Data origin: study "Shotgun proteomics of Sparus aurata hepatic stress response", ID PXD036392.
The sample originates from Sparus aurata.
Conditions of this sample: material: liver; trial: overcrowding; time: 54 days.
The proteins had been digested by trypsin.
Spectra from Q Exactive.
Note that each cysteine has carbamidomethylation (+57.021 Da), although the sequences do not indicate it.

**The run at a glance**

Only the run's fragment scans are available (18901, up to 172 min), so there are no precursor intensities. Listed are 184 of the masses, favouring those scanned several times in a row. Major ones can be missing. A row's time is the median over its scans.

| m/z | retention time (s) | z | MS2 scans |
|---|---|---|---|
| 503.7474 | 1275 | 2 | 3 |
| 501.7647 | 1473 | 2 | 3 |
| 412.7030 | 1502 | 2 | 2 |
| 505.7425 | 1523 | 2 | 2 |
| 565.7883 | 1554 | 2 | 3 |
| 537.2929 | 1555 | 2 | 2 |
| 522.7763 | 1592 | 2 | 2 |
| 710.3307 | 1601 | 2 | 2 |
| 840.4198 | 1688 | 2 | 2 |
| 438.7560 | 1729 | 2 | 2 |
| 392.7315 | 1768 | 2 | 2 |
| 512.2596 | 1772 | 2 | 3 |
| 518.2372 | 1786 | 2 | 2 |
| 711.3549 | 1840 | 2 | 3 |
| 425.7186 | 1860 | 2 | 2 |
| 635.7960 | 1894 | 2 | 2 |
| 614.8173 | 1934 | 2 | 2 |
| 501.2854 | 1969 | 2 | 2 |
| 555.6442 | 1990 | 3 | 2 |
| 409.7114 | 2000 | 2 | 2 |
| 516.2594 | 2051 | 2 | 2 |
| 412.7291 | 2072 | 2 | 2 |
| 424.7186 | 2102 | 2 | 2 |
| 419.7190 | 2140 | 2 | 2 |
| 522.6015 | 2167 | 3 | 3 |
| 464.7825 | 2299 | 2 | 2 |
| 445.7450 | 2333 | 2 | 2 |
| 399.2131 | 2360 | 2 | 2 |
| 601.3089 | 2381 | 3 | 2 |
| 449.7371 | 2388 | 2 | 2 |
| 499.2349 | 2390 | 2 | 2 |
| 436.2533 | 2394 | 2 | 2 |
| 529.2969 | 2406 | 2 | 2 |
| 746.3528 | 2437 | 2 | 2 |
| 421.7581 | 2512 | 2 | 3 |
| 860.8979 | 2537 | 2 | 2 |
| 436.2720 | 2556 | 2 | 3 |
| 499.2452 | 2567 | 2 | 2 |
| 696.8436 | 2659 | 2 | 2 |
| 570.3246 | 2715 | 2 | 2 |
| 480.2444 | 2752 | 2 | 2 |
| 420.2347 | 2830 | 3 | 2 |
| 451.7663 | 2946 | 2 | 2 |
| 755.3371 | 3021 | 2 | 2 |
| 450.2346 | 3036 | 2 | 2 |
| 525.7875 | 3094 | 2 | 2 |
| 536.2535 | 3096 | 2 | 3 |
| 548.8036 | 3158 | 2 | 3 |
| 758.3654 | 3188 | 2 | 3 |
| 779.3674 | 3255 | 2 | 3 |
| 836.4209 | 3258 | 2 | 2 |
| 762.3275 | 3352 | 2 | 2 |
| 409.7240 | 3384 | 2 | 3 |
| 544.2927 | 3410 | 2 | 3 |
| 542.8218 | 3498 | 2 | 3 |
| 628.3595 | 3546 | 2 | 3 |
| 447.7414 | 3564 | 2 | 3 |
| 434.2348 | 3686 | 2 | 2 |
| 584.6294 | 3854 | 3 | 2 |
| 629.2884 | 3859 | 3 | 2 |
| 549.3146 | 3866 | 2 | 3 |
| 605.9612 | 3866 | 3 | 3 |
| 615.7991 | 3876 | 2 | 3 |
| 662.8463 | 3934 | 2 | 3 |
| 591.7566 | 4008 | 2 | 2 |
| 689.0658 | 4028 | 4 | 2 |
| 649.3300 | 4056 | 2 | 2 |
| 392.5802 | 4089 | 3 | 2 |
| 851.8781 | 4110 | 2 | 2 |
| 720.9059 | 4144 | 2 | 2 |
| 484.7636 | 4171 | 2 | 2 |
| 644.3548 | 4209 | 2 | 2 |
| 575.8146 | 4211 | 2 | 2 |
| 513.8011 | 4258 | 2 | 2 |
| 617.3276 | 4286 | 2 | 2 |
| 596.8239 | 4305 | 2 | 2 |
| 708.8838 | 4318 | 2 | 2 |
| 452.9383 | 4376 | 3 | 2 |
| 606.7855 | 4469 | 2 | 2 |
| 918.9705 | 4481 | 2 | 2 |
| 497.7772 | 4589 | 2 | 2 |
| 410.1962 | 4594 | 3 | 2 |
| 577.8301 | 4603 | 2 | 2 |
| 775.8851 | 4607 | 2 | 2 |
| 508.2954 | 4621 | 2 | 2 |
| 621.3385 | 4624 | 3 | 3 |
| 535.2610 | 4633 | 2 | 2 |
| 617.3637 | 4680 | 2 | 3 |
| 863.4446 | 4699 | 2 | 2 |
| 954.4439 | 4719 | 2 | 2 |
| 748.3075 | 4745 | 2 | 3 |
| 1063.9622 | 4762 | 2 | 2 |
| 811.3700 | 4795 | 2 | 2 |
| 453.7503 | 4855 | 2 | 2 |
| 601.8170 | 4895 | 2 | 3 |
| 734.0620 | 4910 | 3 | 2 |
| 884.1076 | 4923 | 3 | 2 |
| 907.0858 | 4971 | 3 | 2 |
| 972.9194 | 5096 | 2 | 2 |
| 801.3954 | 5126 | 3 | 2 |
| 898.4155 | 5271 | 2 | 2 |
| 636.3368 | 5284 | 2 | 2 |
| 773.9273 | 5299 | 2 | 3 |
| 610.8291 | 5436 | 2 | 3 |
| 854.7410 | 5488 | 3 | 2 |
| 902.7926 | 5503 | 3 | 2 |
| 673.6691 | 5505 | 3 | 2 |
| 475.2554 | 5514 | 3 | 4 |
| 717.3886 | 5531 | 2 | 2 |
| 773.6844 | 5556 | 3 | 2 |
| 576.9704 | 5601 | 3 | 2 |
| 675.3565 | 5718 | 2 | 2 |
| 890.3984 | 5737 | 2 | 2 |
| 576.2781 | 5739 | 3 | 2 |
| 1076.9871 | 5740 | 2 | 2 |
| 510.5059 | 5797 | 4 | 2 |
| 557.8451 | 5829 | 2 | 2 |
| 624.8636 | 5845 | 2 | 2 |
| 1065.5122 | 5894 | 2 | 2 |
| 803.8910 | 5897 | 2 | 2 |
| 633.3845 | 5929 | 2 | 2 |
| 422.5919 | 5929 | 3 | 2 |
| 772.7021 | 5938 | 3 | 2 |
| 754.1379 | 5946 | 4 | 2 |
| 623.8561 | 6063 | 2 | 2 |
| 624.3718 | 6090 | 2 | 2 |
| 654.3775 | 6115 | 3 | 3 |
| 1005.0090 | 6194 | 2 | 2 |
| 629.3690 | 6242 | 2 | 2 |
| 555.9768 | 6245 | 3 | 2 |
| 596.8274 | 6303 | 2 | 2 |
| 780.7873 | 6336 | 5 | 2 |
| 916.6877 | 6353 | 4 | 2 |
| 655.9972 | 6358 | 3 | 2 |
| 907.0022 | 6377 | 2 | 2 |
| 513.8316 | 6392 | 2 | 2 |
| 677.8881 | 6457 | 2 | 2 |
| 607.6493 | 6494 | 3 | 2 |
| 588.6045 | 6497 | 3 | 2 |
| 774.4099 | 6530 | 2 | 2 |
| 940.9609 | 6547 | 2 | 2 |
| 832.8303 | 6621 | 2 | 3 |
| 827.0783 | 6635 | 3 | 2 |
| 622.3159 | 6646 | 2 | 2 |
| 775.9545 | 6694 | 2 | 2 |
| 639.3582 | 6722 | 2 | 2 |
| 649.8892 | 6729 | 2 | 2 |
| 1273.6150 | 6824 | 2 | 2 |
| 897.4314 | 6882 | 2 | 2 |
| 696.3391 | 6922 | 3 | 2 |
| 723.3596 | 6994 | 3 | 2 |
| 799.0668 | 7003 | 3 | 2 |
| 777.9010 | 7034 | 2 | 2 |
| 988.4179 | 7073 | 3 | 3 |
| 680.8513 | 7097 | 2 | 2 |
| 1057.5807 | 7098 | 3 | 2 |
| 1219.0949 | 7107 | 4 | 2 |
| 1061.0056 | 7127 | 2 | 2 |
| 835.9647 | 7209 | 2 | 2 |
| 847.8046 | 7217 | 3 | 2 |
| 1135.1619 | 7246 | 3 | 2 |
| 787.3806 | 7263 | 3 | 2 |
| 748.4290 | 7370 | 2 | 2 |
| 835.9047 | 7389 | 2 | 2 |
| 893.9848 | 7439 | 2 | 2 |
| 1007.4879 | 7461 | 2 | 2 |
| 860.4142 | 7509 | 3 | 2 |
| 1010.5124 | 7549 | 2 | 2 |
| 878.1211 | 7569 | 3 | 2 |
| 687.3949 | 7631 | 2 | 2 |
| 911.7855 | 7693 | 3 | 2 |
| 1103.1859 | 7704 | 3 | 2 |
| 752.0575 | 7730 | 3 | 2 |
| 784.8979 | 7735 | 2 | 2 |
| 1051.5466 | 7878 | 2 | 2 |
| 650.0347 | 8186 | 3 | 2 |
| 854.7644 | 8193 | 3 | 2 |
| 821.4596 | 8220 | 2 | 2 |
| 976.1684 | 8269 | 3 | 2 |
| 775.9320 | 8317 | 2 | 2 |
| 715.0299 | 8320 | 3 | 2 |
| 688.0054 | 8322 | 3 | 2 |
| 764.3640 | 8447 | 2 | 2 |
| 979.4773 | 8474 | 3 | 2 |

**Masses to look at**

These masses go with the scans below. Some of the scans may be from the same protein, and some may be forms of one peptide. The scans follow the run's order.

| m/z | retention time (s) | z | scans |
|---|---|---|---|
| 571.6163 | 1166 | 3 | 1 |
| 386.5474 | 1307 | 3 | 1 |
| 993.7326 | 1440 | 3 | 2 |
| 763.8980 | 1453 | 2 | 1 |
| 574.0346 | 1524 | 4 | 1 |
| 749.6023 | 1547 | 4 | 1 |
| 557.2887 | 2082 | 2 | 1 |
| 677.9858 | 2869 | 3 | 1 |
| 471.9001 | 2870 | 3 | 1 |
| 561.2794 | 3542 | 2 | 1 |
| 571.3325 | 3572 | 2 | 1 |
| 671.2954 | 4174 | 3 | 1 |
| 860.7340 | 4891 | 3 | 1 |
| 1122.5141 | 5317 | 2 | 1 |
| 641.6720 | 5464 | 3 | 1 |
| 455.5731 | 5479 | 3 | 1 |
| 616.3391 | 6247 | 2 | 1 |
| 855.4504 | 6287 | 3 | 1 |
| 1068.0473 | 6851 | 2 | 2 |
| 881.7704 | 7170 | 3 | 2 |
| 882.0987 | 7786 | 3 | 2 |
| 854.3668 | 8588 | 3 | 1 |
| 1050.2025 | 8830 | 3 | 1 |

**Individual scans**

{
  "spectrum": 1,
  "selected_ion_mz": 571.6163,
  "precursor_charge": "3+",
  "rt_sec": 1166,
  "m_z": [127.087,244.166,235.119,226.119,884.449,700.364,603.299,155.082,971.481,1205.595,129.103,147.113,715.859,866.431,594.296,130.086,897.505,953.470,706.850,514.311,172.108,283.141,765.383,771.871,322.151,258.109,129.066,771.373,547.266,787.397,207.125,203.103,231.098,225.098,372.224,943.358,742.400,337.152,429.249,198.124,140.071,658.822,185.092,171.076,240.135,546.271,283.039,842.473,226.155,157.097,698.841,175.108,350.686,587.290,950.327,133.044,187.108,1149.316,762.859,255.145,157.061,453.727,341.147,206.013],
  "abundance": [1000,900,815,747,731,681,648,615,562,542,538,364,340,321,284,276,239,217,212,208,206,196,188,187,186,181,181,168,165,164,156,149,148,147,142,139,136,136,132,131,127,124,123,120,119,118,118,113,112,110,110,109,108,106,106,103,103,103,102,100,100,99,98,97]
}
Candidate: GPQPQPHSPSPSSGPQK
Confidence: 98%
Protein: RNA helicase (MOV10, A0A671YU99)
Peak identities: 147.11 y1 | 372.22 y3 | 429.25 y4 | 700.36 y7 | 350.69 y7^2+ | 787.40 y8 | 884.45 y9 | 971.48 y10 | 1205.60 y12 | 715.86 y14^2+ | 155.08 b2 | 283.14 b3 | 129.10 y1-H2O | 130.09 y1-NH3 | 866.43 y9-H2O | 953.47 y10-H2O | 594.30 y12-H2O^2+ | 658.82 y13-NH3^2+ | 706.85 y14-H2O^2+ | 771.37 y15-NH3^2+ | 587.29 b6-H2O | 127.09 a2 | 255.15 a3 | 157.10 int SP-CO | 185.09 int SP | 198.12 int PQ-CO | 207.13 int PH-CO | 225.10 int HS | 226.12 int PQ | 235.12 int PH | 322.15 int PHS | 547.27 int PQPHS | 771.87 y15-NH3^2+ M+1

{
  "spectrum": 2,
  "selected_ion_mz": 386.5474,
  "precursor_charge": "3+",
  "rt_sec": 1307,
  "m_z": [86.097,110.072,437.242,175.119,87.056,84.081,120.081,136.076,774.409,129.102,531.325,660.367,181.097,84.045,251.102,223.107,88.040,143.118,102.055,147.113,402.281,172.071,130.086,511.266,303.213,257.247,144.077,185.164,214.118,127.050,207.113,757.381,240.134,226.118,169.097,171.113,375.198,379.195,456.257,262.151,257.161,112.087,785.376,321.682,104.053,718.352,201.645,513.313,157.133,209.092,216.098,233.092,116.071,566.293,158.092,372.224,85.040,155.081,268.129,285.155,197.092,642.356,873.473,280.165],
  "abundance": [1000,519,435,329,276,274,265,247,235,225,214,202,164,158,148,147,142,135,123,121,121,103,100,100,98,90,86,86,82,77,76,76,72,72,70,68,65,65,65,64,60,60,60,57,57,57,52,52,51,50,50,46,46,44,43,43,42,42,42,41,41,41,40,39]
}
Candidate: NGLVNEEVKR
Confidence: 99%
Protein: Dolichyl-diphosphooligosaccharide--protein glycosyltransferase subunit 1 (RPN1, A0A671VF76)
Peak identities: 175.12 y1 | 303.21 y2 | 402.28 y3 | 201.65 y3^2+ | 531.33 y4 | 660.37 y5 | 774.41 y6 | 873.47 y7 | 437.24 y7^2+ | 172.07 b2 | 285.16 b3 | 158.09 y1-NH3 | 513.31 y4-H2O | 642.36 y5-H2O | 321.68 y5-H2O^2+ | 757.38 y6-NH3 | 379.20 y6-NH3^2+ | 268.13 b3-NH3 | 87.06 a1 | 144.08 a2 | 257.16 a3 | 143.12 int GL-CO | 171.11 int GL | 214.12 int VN | 84.05 imm E-H2O | 84.08 imm K-NH3 | 86.10 imm L/I | 102.06 imm E | 112.09 imm R-NH3

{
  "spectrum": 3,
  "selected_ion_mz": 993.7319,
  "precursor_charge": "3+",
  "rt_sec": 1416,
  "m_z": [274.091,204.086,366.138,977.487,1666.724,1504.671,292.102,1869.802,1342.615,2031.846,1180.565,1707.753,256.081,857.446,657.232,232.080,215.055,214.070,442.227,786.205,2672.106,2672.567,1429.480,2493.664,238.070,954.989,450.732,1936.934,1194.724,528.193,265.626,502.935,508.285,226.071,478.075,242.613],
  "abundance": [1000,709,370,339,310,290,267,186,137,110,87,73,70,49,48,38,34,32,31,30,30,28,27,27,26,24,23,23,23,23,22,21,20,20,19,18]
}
Candidate: unassigned

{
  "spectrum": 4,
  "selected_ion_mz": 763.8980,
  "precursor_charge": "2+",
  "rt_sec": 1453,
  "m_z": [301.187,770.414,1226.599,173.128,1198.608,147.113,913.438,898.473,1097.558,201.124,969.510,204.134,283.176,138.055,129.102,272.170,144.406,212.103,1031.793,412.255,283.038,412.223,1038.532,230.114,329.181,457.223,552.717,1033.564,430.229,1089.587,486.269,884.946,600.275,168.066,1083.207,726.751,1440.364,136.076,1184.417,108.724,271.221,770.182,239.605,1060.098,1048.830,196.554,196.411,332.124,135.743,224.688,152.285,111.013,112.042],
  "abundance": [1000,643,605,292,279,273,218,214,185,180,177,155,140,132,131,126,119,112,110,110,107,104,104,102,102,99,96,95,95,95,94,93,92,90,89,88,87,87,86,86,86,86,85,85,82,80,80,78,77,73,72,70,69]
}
Candidate: SIQTQAQPQTTAPR
Confidence: 98%
Protein: KN motif and ankyrin repeat domains 4 (kank4, A0A671XQ97)
Peak identities: 272.17 y2 | 770.41 y7 | 898.47 y8 | 969.51 y9 | 1097.56 y10 | 1198.61 y11 | 201.12 b2 | 329.18 b3 | 430.23 b4 | 173.13 a2 | 301.19 a3 | 212.10 int QT-H2O | 230.11 int QT

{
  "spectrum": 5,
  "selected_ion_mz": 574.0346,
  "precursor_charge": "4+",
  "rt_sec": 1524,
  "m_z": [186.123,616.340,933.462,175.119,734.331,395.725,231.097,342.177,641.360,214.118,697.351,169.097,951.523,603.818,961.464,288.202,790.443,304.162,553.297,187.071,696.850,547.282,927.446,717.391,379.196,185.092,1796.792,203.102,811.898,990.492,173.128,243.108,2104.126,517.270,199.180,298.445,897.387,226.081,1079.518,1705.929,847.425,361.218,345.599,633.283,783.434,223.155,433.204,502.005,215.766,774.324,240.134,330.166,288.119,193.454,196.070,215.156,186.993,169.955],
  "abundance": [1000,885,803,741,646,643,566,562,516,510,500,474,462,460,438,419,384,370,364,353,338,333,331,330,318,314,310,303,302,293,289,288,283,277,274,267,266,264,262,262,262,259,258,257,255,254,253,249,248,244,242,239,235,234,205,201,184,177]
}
Candidate: VNQVTETEGETVTDHPQRPR
Confidence: 90%
Protein: KN motif and ankyrin repeat domains 4 (kank4, A0A671XQ97)
Peak identities: 175.12 y1 | 790.44 y6 | 395.73 y6^2+ | 553.30 y9^2+ | 603.82 y10^2+ | 696.85 y12^2+ | 811.90 y14^2+ | 214.12 b2 | 342.18 b3 | 186.12 a2 | 288.12 int TEG | 330.17 int VTE | 697.35 y12^2+ M+1
Probable second peptide in the scan: SPNLTAEEER [z=2] - 185.09 b2 | 304.16 y2 | 433.20 y3 | 633.28 y5 | 734.33 y6 | 961.46 y8

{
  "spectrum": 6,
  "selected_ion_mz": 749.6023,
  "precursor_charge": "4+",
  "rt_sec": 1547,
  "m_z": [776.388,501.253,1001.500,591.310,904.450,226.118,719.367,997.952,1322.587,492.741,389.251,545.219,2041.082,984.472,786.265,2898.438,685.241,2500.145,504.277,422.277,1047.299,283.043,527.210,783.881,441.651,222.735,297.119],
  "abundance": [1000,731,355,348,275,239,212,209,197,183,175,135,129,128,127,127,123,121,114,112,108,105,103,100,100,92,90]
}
Candidate: AADTGEKPPVKPQDNDDSEPQGQSDTIR
Confidence: 90%
Protein: Vasodilator-stimulated phosphoprotein (vaspb, A0A671V2Q8)
Peak identities: 389.25 y3 | 504.28 y4 | 591.31 y5 | 719.37 y6 | 776.39 y7 | 904.45 y8 | 1001.50 y9 | 501.25 y9^2+ | 545.22 b6 | 997.95 b19^2+ | 984.47 y9-NH3 | 492.74 y9-NH3^2+ | 527.21 b6-H2O | 226.12 int PQ | 422.28 int KPPV | 685.24 int PQDNDD

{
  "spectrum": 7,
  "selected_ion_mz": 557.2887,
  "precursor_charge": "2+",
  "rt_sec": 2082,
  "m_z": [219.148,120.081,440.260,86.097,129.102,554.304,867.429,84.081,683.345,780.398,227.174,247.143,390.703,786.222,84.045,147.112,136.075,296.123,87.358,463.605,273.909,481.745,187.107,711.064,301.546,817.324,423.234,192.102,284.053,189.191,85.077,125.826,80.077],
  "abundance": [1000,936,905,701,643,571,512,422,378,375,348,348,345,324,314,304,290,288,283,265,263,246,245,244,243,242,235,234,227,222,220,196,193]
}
Candidate: VFSPENPPAR
Confidence: 99%
Protein: Secernin-2 (SCRN2, A0A671TMF3)
Peak identities: 440.26 y4 | 554.30 y5 | 683.35 y6 | 780.40 y7 | 390.70 y7^2+ | 867.43 y8 | 247.14 b2 | 423.23 y4-NH3 | 219.15 a2 | 84.05 imm E-H2O | 120.08 imm F

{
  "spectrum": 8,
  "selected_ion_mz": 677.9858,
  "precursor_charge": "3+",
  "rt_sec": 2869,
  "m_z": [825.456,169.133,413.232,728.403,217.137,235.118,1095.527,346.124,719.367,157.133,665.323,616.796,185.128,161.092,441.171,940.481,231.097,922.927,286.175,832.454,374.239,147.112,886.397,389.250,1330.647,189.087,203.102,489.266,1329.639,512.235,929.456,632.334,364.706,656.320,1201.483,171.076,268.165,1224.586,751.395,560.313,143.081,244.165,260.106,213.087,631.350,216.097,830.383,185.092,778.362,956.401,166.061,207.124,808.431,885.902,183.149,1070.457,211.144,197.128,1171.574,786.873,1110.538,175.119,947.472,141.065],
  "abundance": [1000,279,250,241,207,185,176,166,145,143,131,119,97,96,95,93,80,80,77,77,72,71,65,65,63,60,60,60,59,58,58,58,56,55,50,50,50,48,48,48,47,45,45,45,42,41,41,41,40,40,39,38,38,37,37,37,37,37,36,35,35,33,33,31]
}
Candidate: IMQNTDPHSQEYVDNLK
Confidence: 99%
Protein: Eukaryotic translation initiation factor 3 subunit C (EIF3C, A0A671YKL5)
Peak identities: 147.11 y1 | 374.24 y3 | 489.27 y4 | 751.40 y6 | 1095.53 y9 | 616.80 y10^2+ | 1329.64 y11 | 665.32 y11^2+ | 830.38 y14^2+ | 656.32 y11-H2O^2+ | 885.90 y15-NH3^2+ | 217.14 a2 | 886.40 y15-NH3^2+ M+1 | 1330.65 y11 M+1
Probable second peptide in the scan: ALTEDPPASLNAR [z=2] - 175.12 y1 | 185.13 b2 | 286.18 b3 | 560.31 y5 | 631.35 y6 | 728.40 y7 | 825.46 y8 | 940.48 y9

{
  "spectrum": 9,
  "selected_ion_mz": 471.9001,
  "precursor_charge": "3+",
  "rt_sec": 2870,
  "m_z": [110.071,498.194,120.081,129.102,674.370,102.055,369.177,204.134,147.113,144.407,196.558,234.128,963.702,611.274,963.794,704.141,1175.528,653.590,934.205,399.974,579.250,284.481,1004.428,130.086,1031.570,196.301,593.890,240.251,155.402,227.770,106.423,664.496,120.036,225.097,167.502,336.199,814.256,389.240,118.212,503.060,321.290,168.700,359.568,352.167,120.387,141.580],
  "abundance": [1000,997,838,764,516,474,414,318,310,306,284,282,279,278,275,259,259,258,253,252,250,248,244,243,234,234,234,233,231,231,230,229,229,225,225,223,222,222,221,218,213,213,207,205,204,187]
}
Candidate: HSDTGLEADVLEK
Confidence: 99%
Protein: Interferon-induced protein with tetratricopeptide repeats 1-like (LOC115590993, A0A671URK2)
Peak identities: 147.11 y1 | 389.24 y3 | 674.37 y6 | 225.10 b2 | 498.19 b5 | 611.27 b6 | 129.10 y1-H2O | 130.09 y1-NH3 | 102.06 imm E | 110.07 imm H

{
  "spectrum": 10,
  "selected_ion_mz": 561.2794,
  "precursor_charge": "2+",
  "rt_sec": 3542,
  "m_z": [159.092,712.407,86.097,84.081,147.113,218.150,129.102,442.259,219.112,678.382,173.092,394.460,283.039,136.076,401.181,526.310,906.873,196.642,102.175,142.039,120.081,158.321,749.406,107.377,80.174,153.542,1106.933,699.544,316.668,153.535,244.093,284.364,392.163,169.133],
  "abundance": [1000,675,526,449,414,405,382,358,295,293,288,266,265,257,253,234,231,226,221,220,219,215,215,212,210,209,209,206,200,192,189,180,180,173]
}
Candidate: GDAEAFALEAK
Confidence: 99%
Protein: Flotillin (FLOT1, A0A671YMW0)
Peak identities: 147.11 y1 | 218.15 y2 | 678.38 y6 | 244.09 b3 | 129.10 y1-H2O | 84.08 imm K-NH3 | 86.10 imm L/I | 120.08 imm F

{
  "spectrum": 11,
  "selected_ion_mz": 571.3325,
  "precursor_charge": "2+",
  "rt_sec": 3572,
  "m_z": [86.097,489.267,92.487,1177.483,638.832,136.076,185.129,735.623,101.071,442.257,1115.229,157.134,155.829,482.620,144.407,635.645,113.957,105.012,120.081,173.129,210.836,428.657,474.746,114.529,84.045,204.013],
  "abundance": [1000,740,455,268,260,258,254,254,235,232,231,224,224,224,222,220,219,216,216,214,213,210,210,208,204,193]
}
Candidate: AIQNLLGPTSK
Confidence: 60%
Protein: Coronin (CORO7, A0A671Y994), if the peptide is right
Peak identities: 489.27 y5 | 185.13 b2 | 157.13 a2 | 84.05 imm Q-NH3 | 86.10 imm L/I | 101.07 imm Q

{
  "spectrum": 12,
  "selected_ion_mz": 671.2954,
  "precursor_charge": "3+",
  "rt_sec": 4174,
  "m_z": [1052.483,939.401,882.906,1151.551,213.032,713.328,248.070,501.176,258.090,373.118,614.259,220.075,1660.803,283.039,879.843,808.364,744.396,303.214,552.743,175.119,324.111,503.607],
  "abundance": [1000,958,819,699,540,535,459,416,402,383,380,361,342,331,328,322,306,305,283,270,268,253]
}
Candidate: SCPCDQLVLMTCEDRK
Confidence: 90%
Protein: a variant or close relative of US22 family protein (LOC115579149, A0A671UJX4)
Peak identities: 303.21 y2 | 808.36 y6 | 939.40 y7 | 1052.48 y8 | 1151.55 y9 | 882.91 y14^2+ | 248.07 b2 | 220.08 a2 | 258.09 int CP | 373.12 int PCD | 501.18 int PCDQ | 614.26 int PCDQL | 713.33 int PCDQLV

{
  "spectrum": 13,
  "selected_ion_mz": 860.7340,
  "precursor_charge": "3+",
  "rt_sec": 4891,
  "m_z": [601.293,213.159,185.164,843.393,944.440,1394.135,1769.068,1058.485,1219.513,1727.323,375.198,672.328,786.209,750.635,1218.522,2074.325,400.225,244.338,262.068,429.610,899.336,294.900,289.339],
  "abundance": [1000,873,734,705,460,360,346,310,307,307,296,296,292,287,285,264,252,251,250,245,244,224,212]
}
Candidate: IVVTSLCCTTNLCNTGNAPEAER
Confidence: 90%
Protein: UPAR/Ly6 domain-containing protein (LOC115567119, A0A671XIT9)
Peak identities: 375.20 y3 | 601.29 y5 | 672.33 y6 | 843.39 y8 | 944.44 y9 | 1058.49 y10 | 1218.52 y11 | 213.16 b2 | 185.16 a2

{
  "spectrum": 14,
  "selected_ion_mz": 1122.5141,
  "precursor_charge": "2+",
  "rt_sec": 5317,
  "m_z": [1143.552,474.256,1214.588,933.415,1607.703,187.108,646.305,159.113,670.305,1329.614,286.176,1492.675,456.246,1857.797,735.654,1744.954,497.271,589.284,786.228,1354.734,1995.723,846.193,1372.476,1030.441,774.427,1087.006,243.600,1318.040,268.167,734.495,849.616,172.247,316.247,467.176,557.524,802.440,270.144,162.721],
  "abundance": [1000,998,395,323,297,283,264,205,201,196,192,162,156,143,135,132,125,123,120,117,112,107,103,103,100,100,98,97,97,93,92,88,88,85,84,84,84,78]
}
Candidate: SVVTSYDYDAPLSEAGDPTEK
Confidence: 99%
Protein: Galactosidase, beta 1-like (GLB1L, A0A671Z1S9)
Peak identities: 589.28 y5 | 646.31 y6 | 933.42 y9 | 1143.55 y11 | 1214.59 y12 | 1329.61 y13 | 1492.68 y14 | 1607.70 y15 | 1857.80 y17 | 187.11 b2 | 286.18 b3 | 474.26 b5 | 1030.44 b9 | 268.17 b3-H2O | 456.25 b5-H2O | 159.11 a2 | 467.18 int TSYD

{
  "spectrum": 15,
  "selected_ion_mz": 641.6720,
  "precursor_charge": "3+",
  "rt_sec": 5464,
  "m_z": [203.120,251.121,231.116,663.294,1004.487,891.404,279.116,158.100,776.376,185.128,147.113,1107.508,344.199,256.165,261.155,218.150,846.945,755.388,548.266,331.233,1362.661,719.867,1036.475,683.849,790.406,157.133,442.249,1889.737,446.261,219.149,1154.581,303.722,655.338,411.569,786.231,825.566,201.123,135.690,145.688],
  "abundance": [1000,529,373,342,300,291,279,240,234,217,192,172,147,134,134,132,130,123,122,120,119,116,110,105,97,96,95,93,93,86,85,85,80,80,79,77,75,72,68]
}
Candidate: MVLAAAGGVNHDELVDLAK
Confidence: 90%
Protein: Mitochondrial-processing peptidase subunit beta (UQCRC1, A0A671VLZ9)
Peak identities: 147.11 y1 | 218.15 y2 | 331.23 y3 | 446.26 y4 | 655.34 y12^2+ | 683.85 y13^2+ | 790.41 y16^2+ | 846.95 y17^2+ | 231.12 b2 | 344.20 b3 | 201.12 y2-NH3 | 1004.49 b11-NH3 | 203.12 a2 | 157.13 int LA-CO | 185.13 int LA | 256.17 int LAA
Probable second peptide in the scan: FMLDLDGTENK [z=2] - 261.16 y2 | 279.12 b2 | 548.27 y5 | 663.29 y6 | 776.38 y7 | 891.40 y8

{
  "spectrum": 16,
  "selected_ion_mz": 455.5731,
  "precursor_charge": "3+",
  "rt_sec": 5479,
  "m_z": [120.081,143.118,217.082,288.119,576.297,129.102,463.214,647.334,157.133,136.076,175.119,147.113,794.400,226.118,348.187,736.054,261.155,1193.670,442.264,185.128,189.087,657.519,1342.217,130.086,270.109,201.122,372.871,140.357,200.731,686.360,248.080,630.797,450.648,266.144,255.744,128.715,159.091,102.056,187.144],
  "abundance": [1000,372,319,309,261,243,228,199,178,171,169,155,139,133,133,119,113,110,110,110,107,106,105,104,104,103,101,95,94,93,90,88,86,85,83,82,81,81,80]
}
Candidate: AVSEALFALDSNK
Confidence: 99%
Protein: Uridylate-specific endoribonuclease (ENDOU, A0A671TIF3)
Peak identities: 147.11 y1 | 261.16 y2 | 348.19 y3 | 463.21 y4 | 576.30 y5 | 647.33 y6 | 794.40 y7 | 129.10 y1-H2O | 130.09 y1-NH3 | 143.12 a2 | 157.13 int AL-CO | 185.13 int AL | 189.09 int SE-CO | 217.08 int SE | 270.11 int SEA-H2O | 288.12 int SEA | 102.06 imm E | 120.08 imm F

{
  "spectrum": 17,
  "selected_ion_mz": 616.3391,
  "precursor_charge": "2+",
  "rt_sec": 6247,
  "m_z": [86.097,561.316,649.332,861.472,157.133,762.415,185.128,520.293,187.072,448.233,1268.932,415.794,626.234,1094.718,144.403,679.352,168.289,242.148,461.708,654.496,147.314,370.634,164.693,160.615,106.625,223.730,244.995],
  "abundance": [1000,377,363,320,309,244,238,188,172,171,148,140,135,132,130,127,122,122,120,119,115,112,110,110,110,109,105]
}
Candidate: LAGEVLEIMTR
Confidence: 99%
Protein: Flotillin (FLOT1, A0A671YMW0)
Peak identities: 520.29 y4 | 649.33 y5 | 762.42 y6 | 861.47 y7 | 185.13 b2 | 242.15 b3 | 157.13 a2 | 187.07 int GE | 86.10 imm L/I

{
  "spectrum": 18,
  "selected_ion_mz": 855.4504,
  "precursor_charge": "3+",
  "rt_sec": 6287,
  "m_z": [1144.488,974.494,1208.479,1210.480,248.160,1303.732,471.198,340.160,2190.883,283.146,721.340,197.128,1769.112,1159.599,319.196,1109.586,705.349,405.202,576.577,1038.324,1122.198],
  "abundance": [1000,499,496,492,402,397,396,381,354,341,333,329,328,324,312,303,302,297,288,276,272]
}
Candidate: MPNQLHYTYLDTFGRPVLVATK
Confidence: 60%
Protein: Dolichyl-diphosphooligosaccharide--protein glycosyltransferase subunit 1 (RPN1, A0A671VF76), if the peptide is right
Peak identities: 248.16 y2 | 319.20 y3 | 1303.73 y12 | 471.20 b4 | 721.34 b6 | 1159.60 y20-H2O^2+ | 340.16 int PNQ

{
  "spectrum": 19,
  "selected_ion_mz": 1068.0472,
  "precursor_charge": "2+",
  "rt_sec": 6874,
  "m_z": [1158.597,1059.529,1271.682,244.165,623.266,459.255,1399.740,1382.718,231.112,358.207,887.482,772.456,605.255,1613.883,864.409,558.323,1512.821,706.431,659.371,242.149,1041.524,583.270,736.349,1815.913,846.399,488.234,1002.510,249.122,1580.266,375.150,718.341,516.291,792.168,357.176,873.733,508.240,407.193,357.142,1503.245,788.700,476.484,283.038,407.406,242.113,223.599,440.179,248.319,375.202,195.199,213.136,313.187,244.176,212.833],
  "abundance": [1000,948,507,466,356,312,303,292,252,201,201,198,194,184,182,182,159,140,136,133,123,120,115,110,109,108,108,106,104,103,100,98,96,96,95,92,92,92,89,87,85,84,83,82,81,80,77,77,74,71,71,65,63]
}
Candidate: FTASTDIQIVGDDLTVTNPK
Confidence: 99%
Protein: Beta-enolase (ENO3, A0A671TWN1)
Peak identities: 244.17 y2 | 358.21 y3 | 459.26 y4 | 558.32 y5 | 659.37 y6 | 772.46 y7 | 887.48 y8 | 1002.51 y9 | 1059.53 y10 | 1158.60 y11 | 1271.68 y12 | 1399.74 y13 | 1512.82 y14 | 249.12 b2 | 407.19 b4 | 508.24 b5 | 623.27 b6 | 736.35 b7 | 864.41 b8 | 1041.52 y10-H2O | 1382.72 y13-NH3 | 231.11 b2-H2O | 605.26 b6-H2O | 718.34 b7-H2O | 846.40 b8-H2O | 242.15 int IQ | 357.18 int DIQ | 375.15 int ASTD

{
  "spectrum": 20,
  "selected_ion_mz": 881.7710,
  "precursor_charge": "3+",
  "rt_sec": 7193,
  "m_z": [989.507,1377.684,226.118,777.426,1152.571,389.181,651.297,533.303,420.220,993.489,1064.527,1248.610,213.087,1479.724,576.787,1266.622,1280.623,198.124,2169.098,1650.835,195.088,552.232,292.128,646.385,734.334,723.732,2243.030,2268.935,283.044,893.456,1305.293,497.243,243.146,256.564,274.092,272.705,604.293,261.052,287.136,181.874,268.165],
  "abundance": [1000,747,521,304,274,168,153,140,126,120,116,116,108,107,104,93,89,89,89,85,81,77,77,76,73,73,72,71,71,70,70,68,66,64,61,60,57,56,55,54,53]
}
Candidate: GHNGWVTQIATTPQYPDMILSASR
Confidence: 99%
Protein: Small ribosomal subunit protein RACK1 (RACK1, A0A671VDH3)
Peak identities: 420.22 y4 | 533.30 y5 | 646.39 y6 | 777.43 y7 | 989.51 y9 | 1152.57 y10 | 576.79 y10^2+ | 1280.62 y11 | 1377.68 y12 | 195.09 b2 | 552.23 b5 | 651.30 b6 | 993.49 b9 | 497.24 b9^2+ | 1064.53 b10 | 1266.62 b12 | 734.33 b7-H2O | 1248.61 b12-H2O | 198.12 int PQ-CO | 213.09 int PD | 226.12 int PQ | 292.13 int QY | 389.18 int PQY

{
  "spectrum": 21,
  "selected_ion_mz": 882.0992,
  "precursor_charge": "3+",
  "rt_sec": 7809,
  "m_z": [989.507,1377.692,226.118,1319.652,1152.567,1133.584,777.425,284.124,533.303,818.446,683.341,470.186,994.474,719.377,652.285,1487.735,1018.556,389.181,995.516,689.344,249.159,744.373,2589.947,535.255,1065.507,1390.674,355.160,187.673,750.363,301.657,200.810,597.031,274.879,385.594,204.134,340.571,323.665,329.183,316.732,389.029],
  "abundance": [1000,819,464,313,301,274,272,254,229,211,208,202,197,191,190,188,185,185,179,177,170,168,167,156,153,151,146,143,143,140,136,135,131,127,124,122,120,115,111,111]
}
Compared with scan 20, the neutral mass is about 0.98 Da heavier. The peaks in common include scan 20's y5, y7, y9, y10 and y12. Shifted by that mass: scan 20's b6 to 652.29, b9 to 994.47, b10 to 1065.51.
Candidate: GHN(+0.98)GWVTQIATTPQYPDMILSASR
Confidence: 80%
Protein: Small ribosomal subunit protein RACK1 (RACK1, A0A671VDH3), if the peptide is right
Peak identities: 533.30 y5 | 777.43 y7 | 989.51 y9 | 1152.57 y10 | 1377.69 y12 | 689.34 y12^2+ | 652.29 b6 | 994.47 b9 | 1065.51 b10 | 329.18 int VTQ | 389.18 int PQY

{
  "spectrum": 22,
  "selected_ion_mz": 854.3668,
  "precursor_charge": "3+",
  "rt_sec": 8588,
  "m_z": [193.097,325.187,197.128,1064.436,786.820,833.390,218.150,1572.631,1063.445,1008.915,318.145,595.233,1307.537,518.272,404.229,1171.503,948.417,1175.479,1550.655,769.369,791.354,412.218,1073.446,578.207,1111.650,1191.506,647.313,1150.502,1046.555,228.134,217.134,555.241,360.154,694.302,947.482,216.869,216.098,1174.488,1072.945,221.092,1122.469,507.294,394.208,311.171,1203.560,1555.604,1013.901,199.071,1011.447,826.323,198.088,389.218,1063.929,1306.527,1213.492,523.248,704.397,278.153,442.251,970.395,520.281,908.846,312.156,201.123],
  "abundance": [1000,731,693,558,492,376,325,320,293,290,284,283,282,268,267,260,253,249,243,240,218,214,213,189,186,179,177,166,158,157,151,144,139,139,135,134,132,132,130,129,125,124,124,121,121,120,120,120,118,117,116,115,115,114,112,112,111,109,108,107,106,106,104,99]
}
Candidate: GYPVQSIEDPFDQDDWENWAK with a sodium ion in place of a proton (+21.982 Da); the site is not settled
Confidence: 90%
Protein: Beta-enolase (ENO3, A0A671TWN1)
Peak identities: 218.15 y2 | 404.23 y3 | 518.27 y4 | 647.31 y5 | 833.39 y6 | 948.42 y7 | 1063.45 y8 | 1191.51 y9 | 1306.53 y10 | 1550.66 y12 | 908.85 y14^2+ | 1008.92 y16^2+ | 1072.95 y17^2+ | 1122.47 y18^2+ | 221.09 b2 | 318.15 b3 | 1011.45 b9 | 201.12 y2-NH3 | 1174.49 y9-NH3 | 1063.93 y17-H2O^2+ | 1064.44 y17-NH3^2+ | 193.10 a2 | 197.13 int PV | 198.09 int QS-H2O | 216.10 int QS | 228.13 int VQ | 325.19 int PVQ | 360.15 int PFD | 412.22 int PVQS | 1073.45 y17^2+ M+1

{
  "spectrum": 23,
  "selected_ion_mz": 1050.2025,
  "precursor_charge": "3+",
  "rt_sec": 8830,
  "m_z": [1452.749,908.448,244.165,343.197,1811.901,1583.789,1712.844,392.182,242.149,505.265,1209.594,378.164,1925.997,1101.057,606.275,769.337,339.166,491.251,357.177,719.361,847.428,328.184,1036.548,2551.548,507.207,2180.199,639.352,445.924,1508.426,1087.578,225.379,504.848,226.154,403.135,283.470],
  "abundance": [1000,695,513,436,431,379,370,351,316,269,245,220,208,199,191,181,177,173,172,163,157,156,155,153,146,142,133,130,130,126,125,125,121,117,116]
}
Candidate: TLQLDYVDLYIVEMPTAFKPGDTFFPK
Confidence: 90%
Protein: NADP-dependent oxidoreductase domain-containing protein (LOC115595426, A0A671V8K8)
Peak identities: 244.17 y2 | 639.35 y5 | 908.45 y8 | 1036.55 y9 | 1452.75 y13 | 1583.79 y14 | 1712.84 y15 | 1811.90 y16 | 343.20 b3 | 226.15 y2-H2O | 242.15 int LQ | 328.18 int VDL | 357.18 int QLD | 378.16 int DYV | 392.18 int LDY | 491.25 int LDYV | 505.27 int DLYI

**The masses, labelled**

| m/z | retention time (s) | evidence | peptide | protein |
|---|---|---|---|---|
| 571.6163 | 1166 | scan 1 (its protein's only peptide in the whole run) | GPQPQPHSPSPSSGPQK | MOV10 (rests on one peptide) |
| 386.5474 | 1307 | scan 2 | NGLVNEEVKR | RPN1 |
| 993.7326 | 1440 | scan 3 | no label | - |
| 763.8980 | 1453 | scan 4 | SIQTQAQPQTTAPR | kank4 |
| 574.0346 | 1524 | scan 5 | VNQVTETEGETVTDHPQRPR | kank4 |
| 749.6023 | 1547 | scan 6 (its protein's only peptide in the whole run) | AADTGEKPPVKPQDNDDSEPQGQSDTIR | vaspb (rests on one peptide) |
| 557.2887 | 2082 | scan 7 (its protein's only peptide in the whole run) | VFSPENPPAR | SCRN2 (rests on one peptide) |
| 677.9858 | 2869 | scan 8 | IMQNTDPHSQEYVDNLK | EIF3C |
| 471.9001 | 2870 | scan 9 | HSDTGLEADVLEK | Interferon-induced protein with tetratricopeptide repeats 1-like (A0A671URK2) |
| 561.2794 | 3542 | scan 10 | GDAEAFALEAK | FLOT1 |
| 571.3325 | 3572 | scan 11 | AIQNLLGPTSK (uncertain) | CORO7, if the peptide is right |
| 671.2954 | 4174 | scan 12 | SCPCDQLVLMTCEDRK | a variant or close relative of US22 family protein (A0A671UJX4) |
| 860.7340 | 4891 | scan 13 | IVVTSLCCTTNLCNTGNAPEAER | UPAR/Ly6 domain-containing protein (A0A671XIT9) |
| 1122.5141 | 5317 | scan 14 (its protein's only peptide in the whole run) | SVVTSYDYDAPLSEAGDPTEK | GLB1L (rests on one peptide) |
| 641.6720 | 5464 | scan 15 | MVLAAAGGVNHDELVDLAK | UQCRC1 |
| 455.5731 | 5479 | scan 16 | AVSEALFALDSNK | ENDOU |
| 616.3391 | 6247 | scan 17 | LAGEVLEIMTR | FLOT1 |
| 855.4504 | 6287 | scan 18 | MPNQLHYTYLDTFGRPVLVATK (uncertain) | RPN1, if the peptide is right |
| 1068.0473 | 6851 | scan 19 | FTASTDIQIVGDDLTVTNPK | ENO3 |
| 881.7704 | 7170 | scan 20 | GHNGWVTQIATTPQYPDMILSASR | RACK1 |
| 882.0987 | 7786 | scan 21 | GHN(+0.98)GWVTQIATTPQYPDMILSASR (uncertain) | RACK1, if the peptide is right |
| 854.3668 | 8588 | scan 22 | GYPVQSIEDPFDQDDWENWAK plus a sodium ion in place of a proton (+21.982 Da), site not determined | ENO3 |
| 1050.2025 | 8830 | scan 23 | TLQLDYVDLYIVEMPTAFKPGDTFFPK | NADP-dependent oxidoreductase domain-containing protein (A0A671V8K8) |

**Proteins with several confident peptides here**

- Scans 4 and 5: 2 peptides of KN motif and ankyrin repeat domains 4 (kank4, A0A671XQ97). These scans cover residues 607-626 and 956-969 of its 1566 residues.
- Scans 10 and 17: 2 peptides of Flotillin (FLOT1, A0A671YMW0). These scans cover residues 320-330 and 393-403 of its 427 residues.
- Scans 19 and 22: 2 peptides of Beta-enolase (ENO3, A0A671TWN1). These scans cover residues 214-254 of its 362 residues.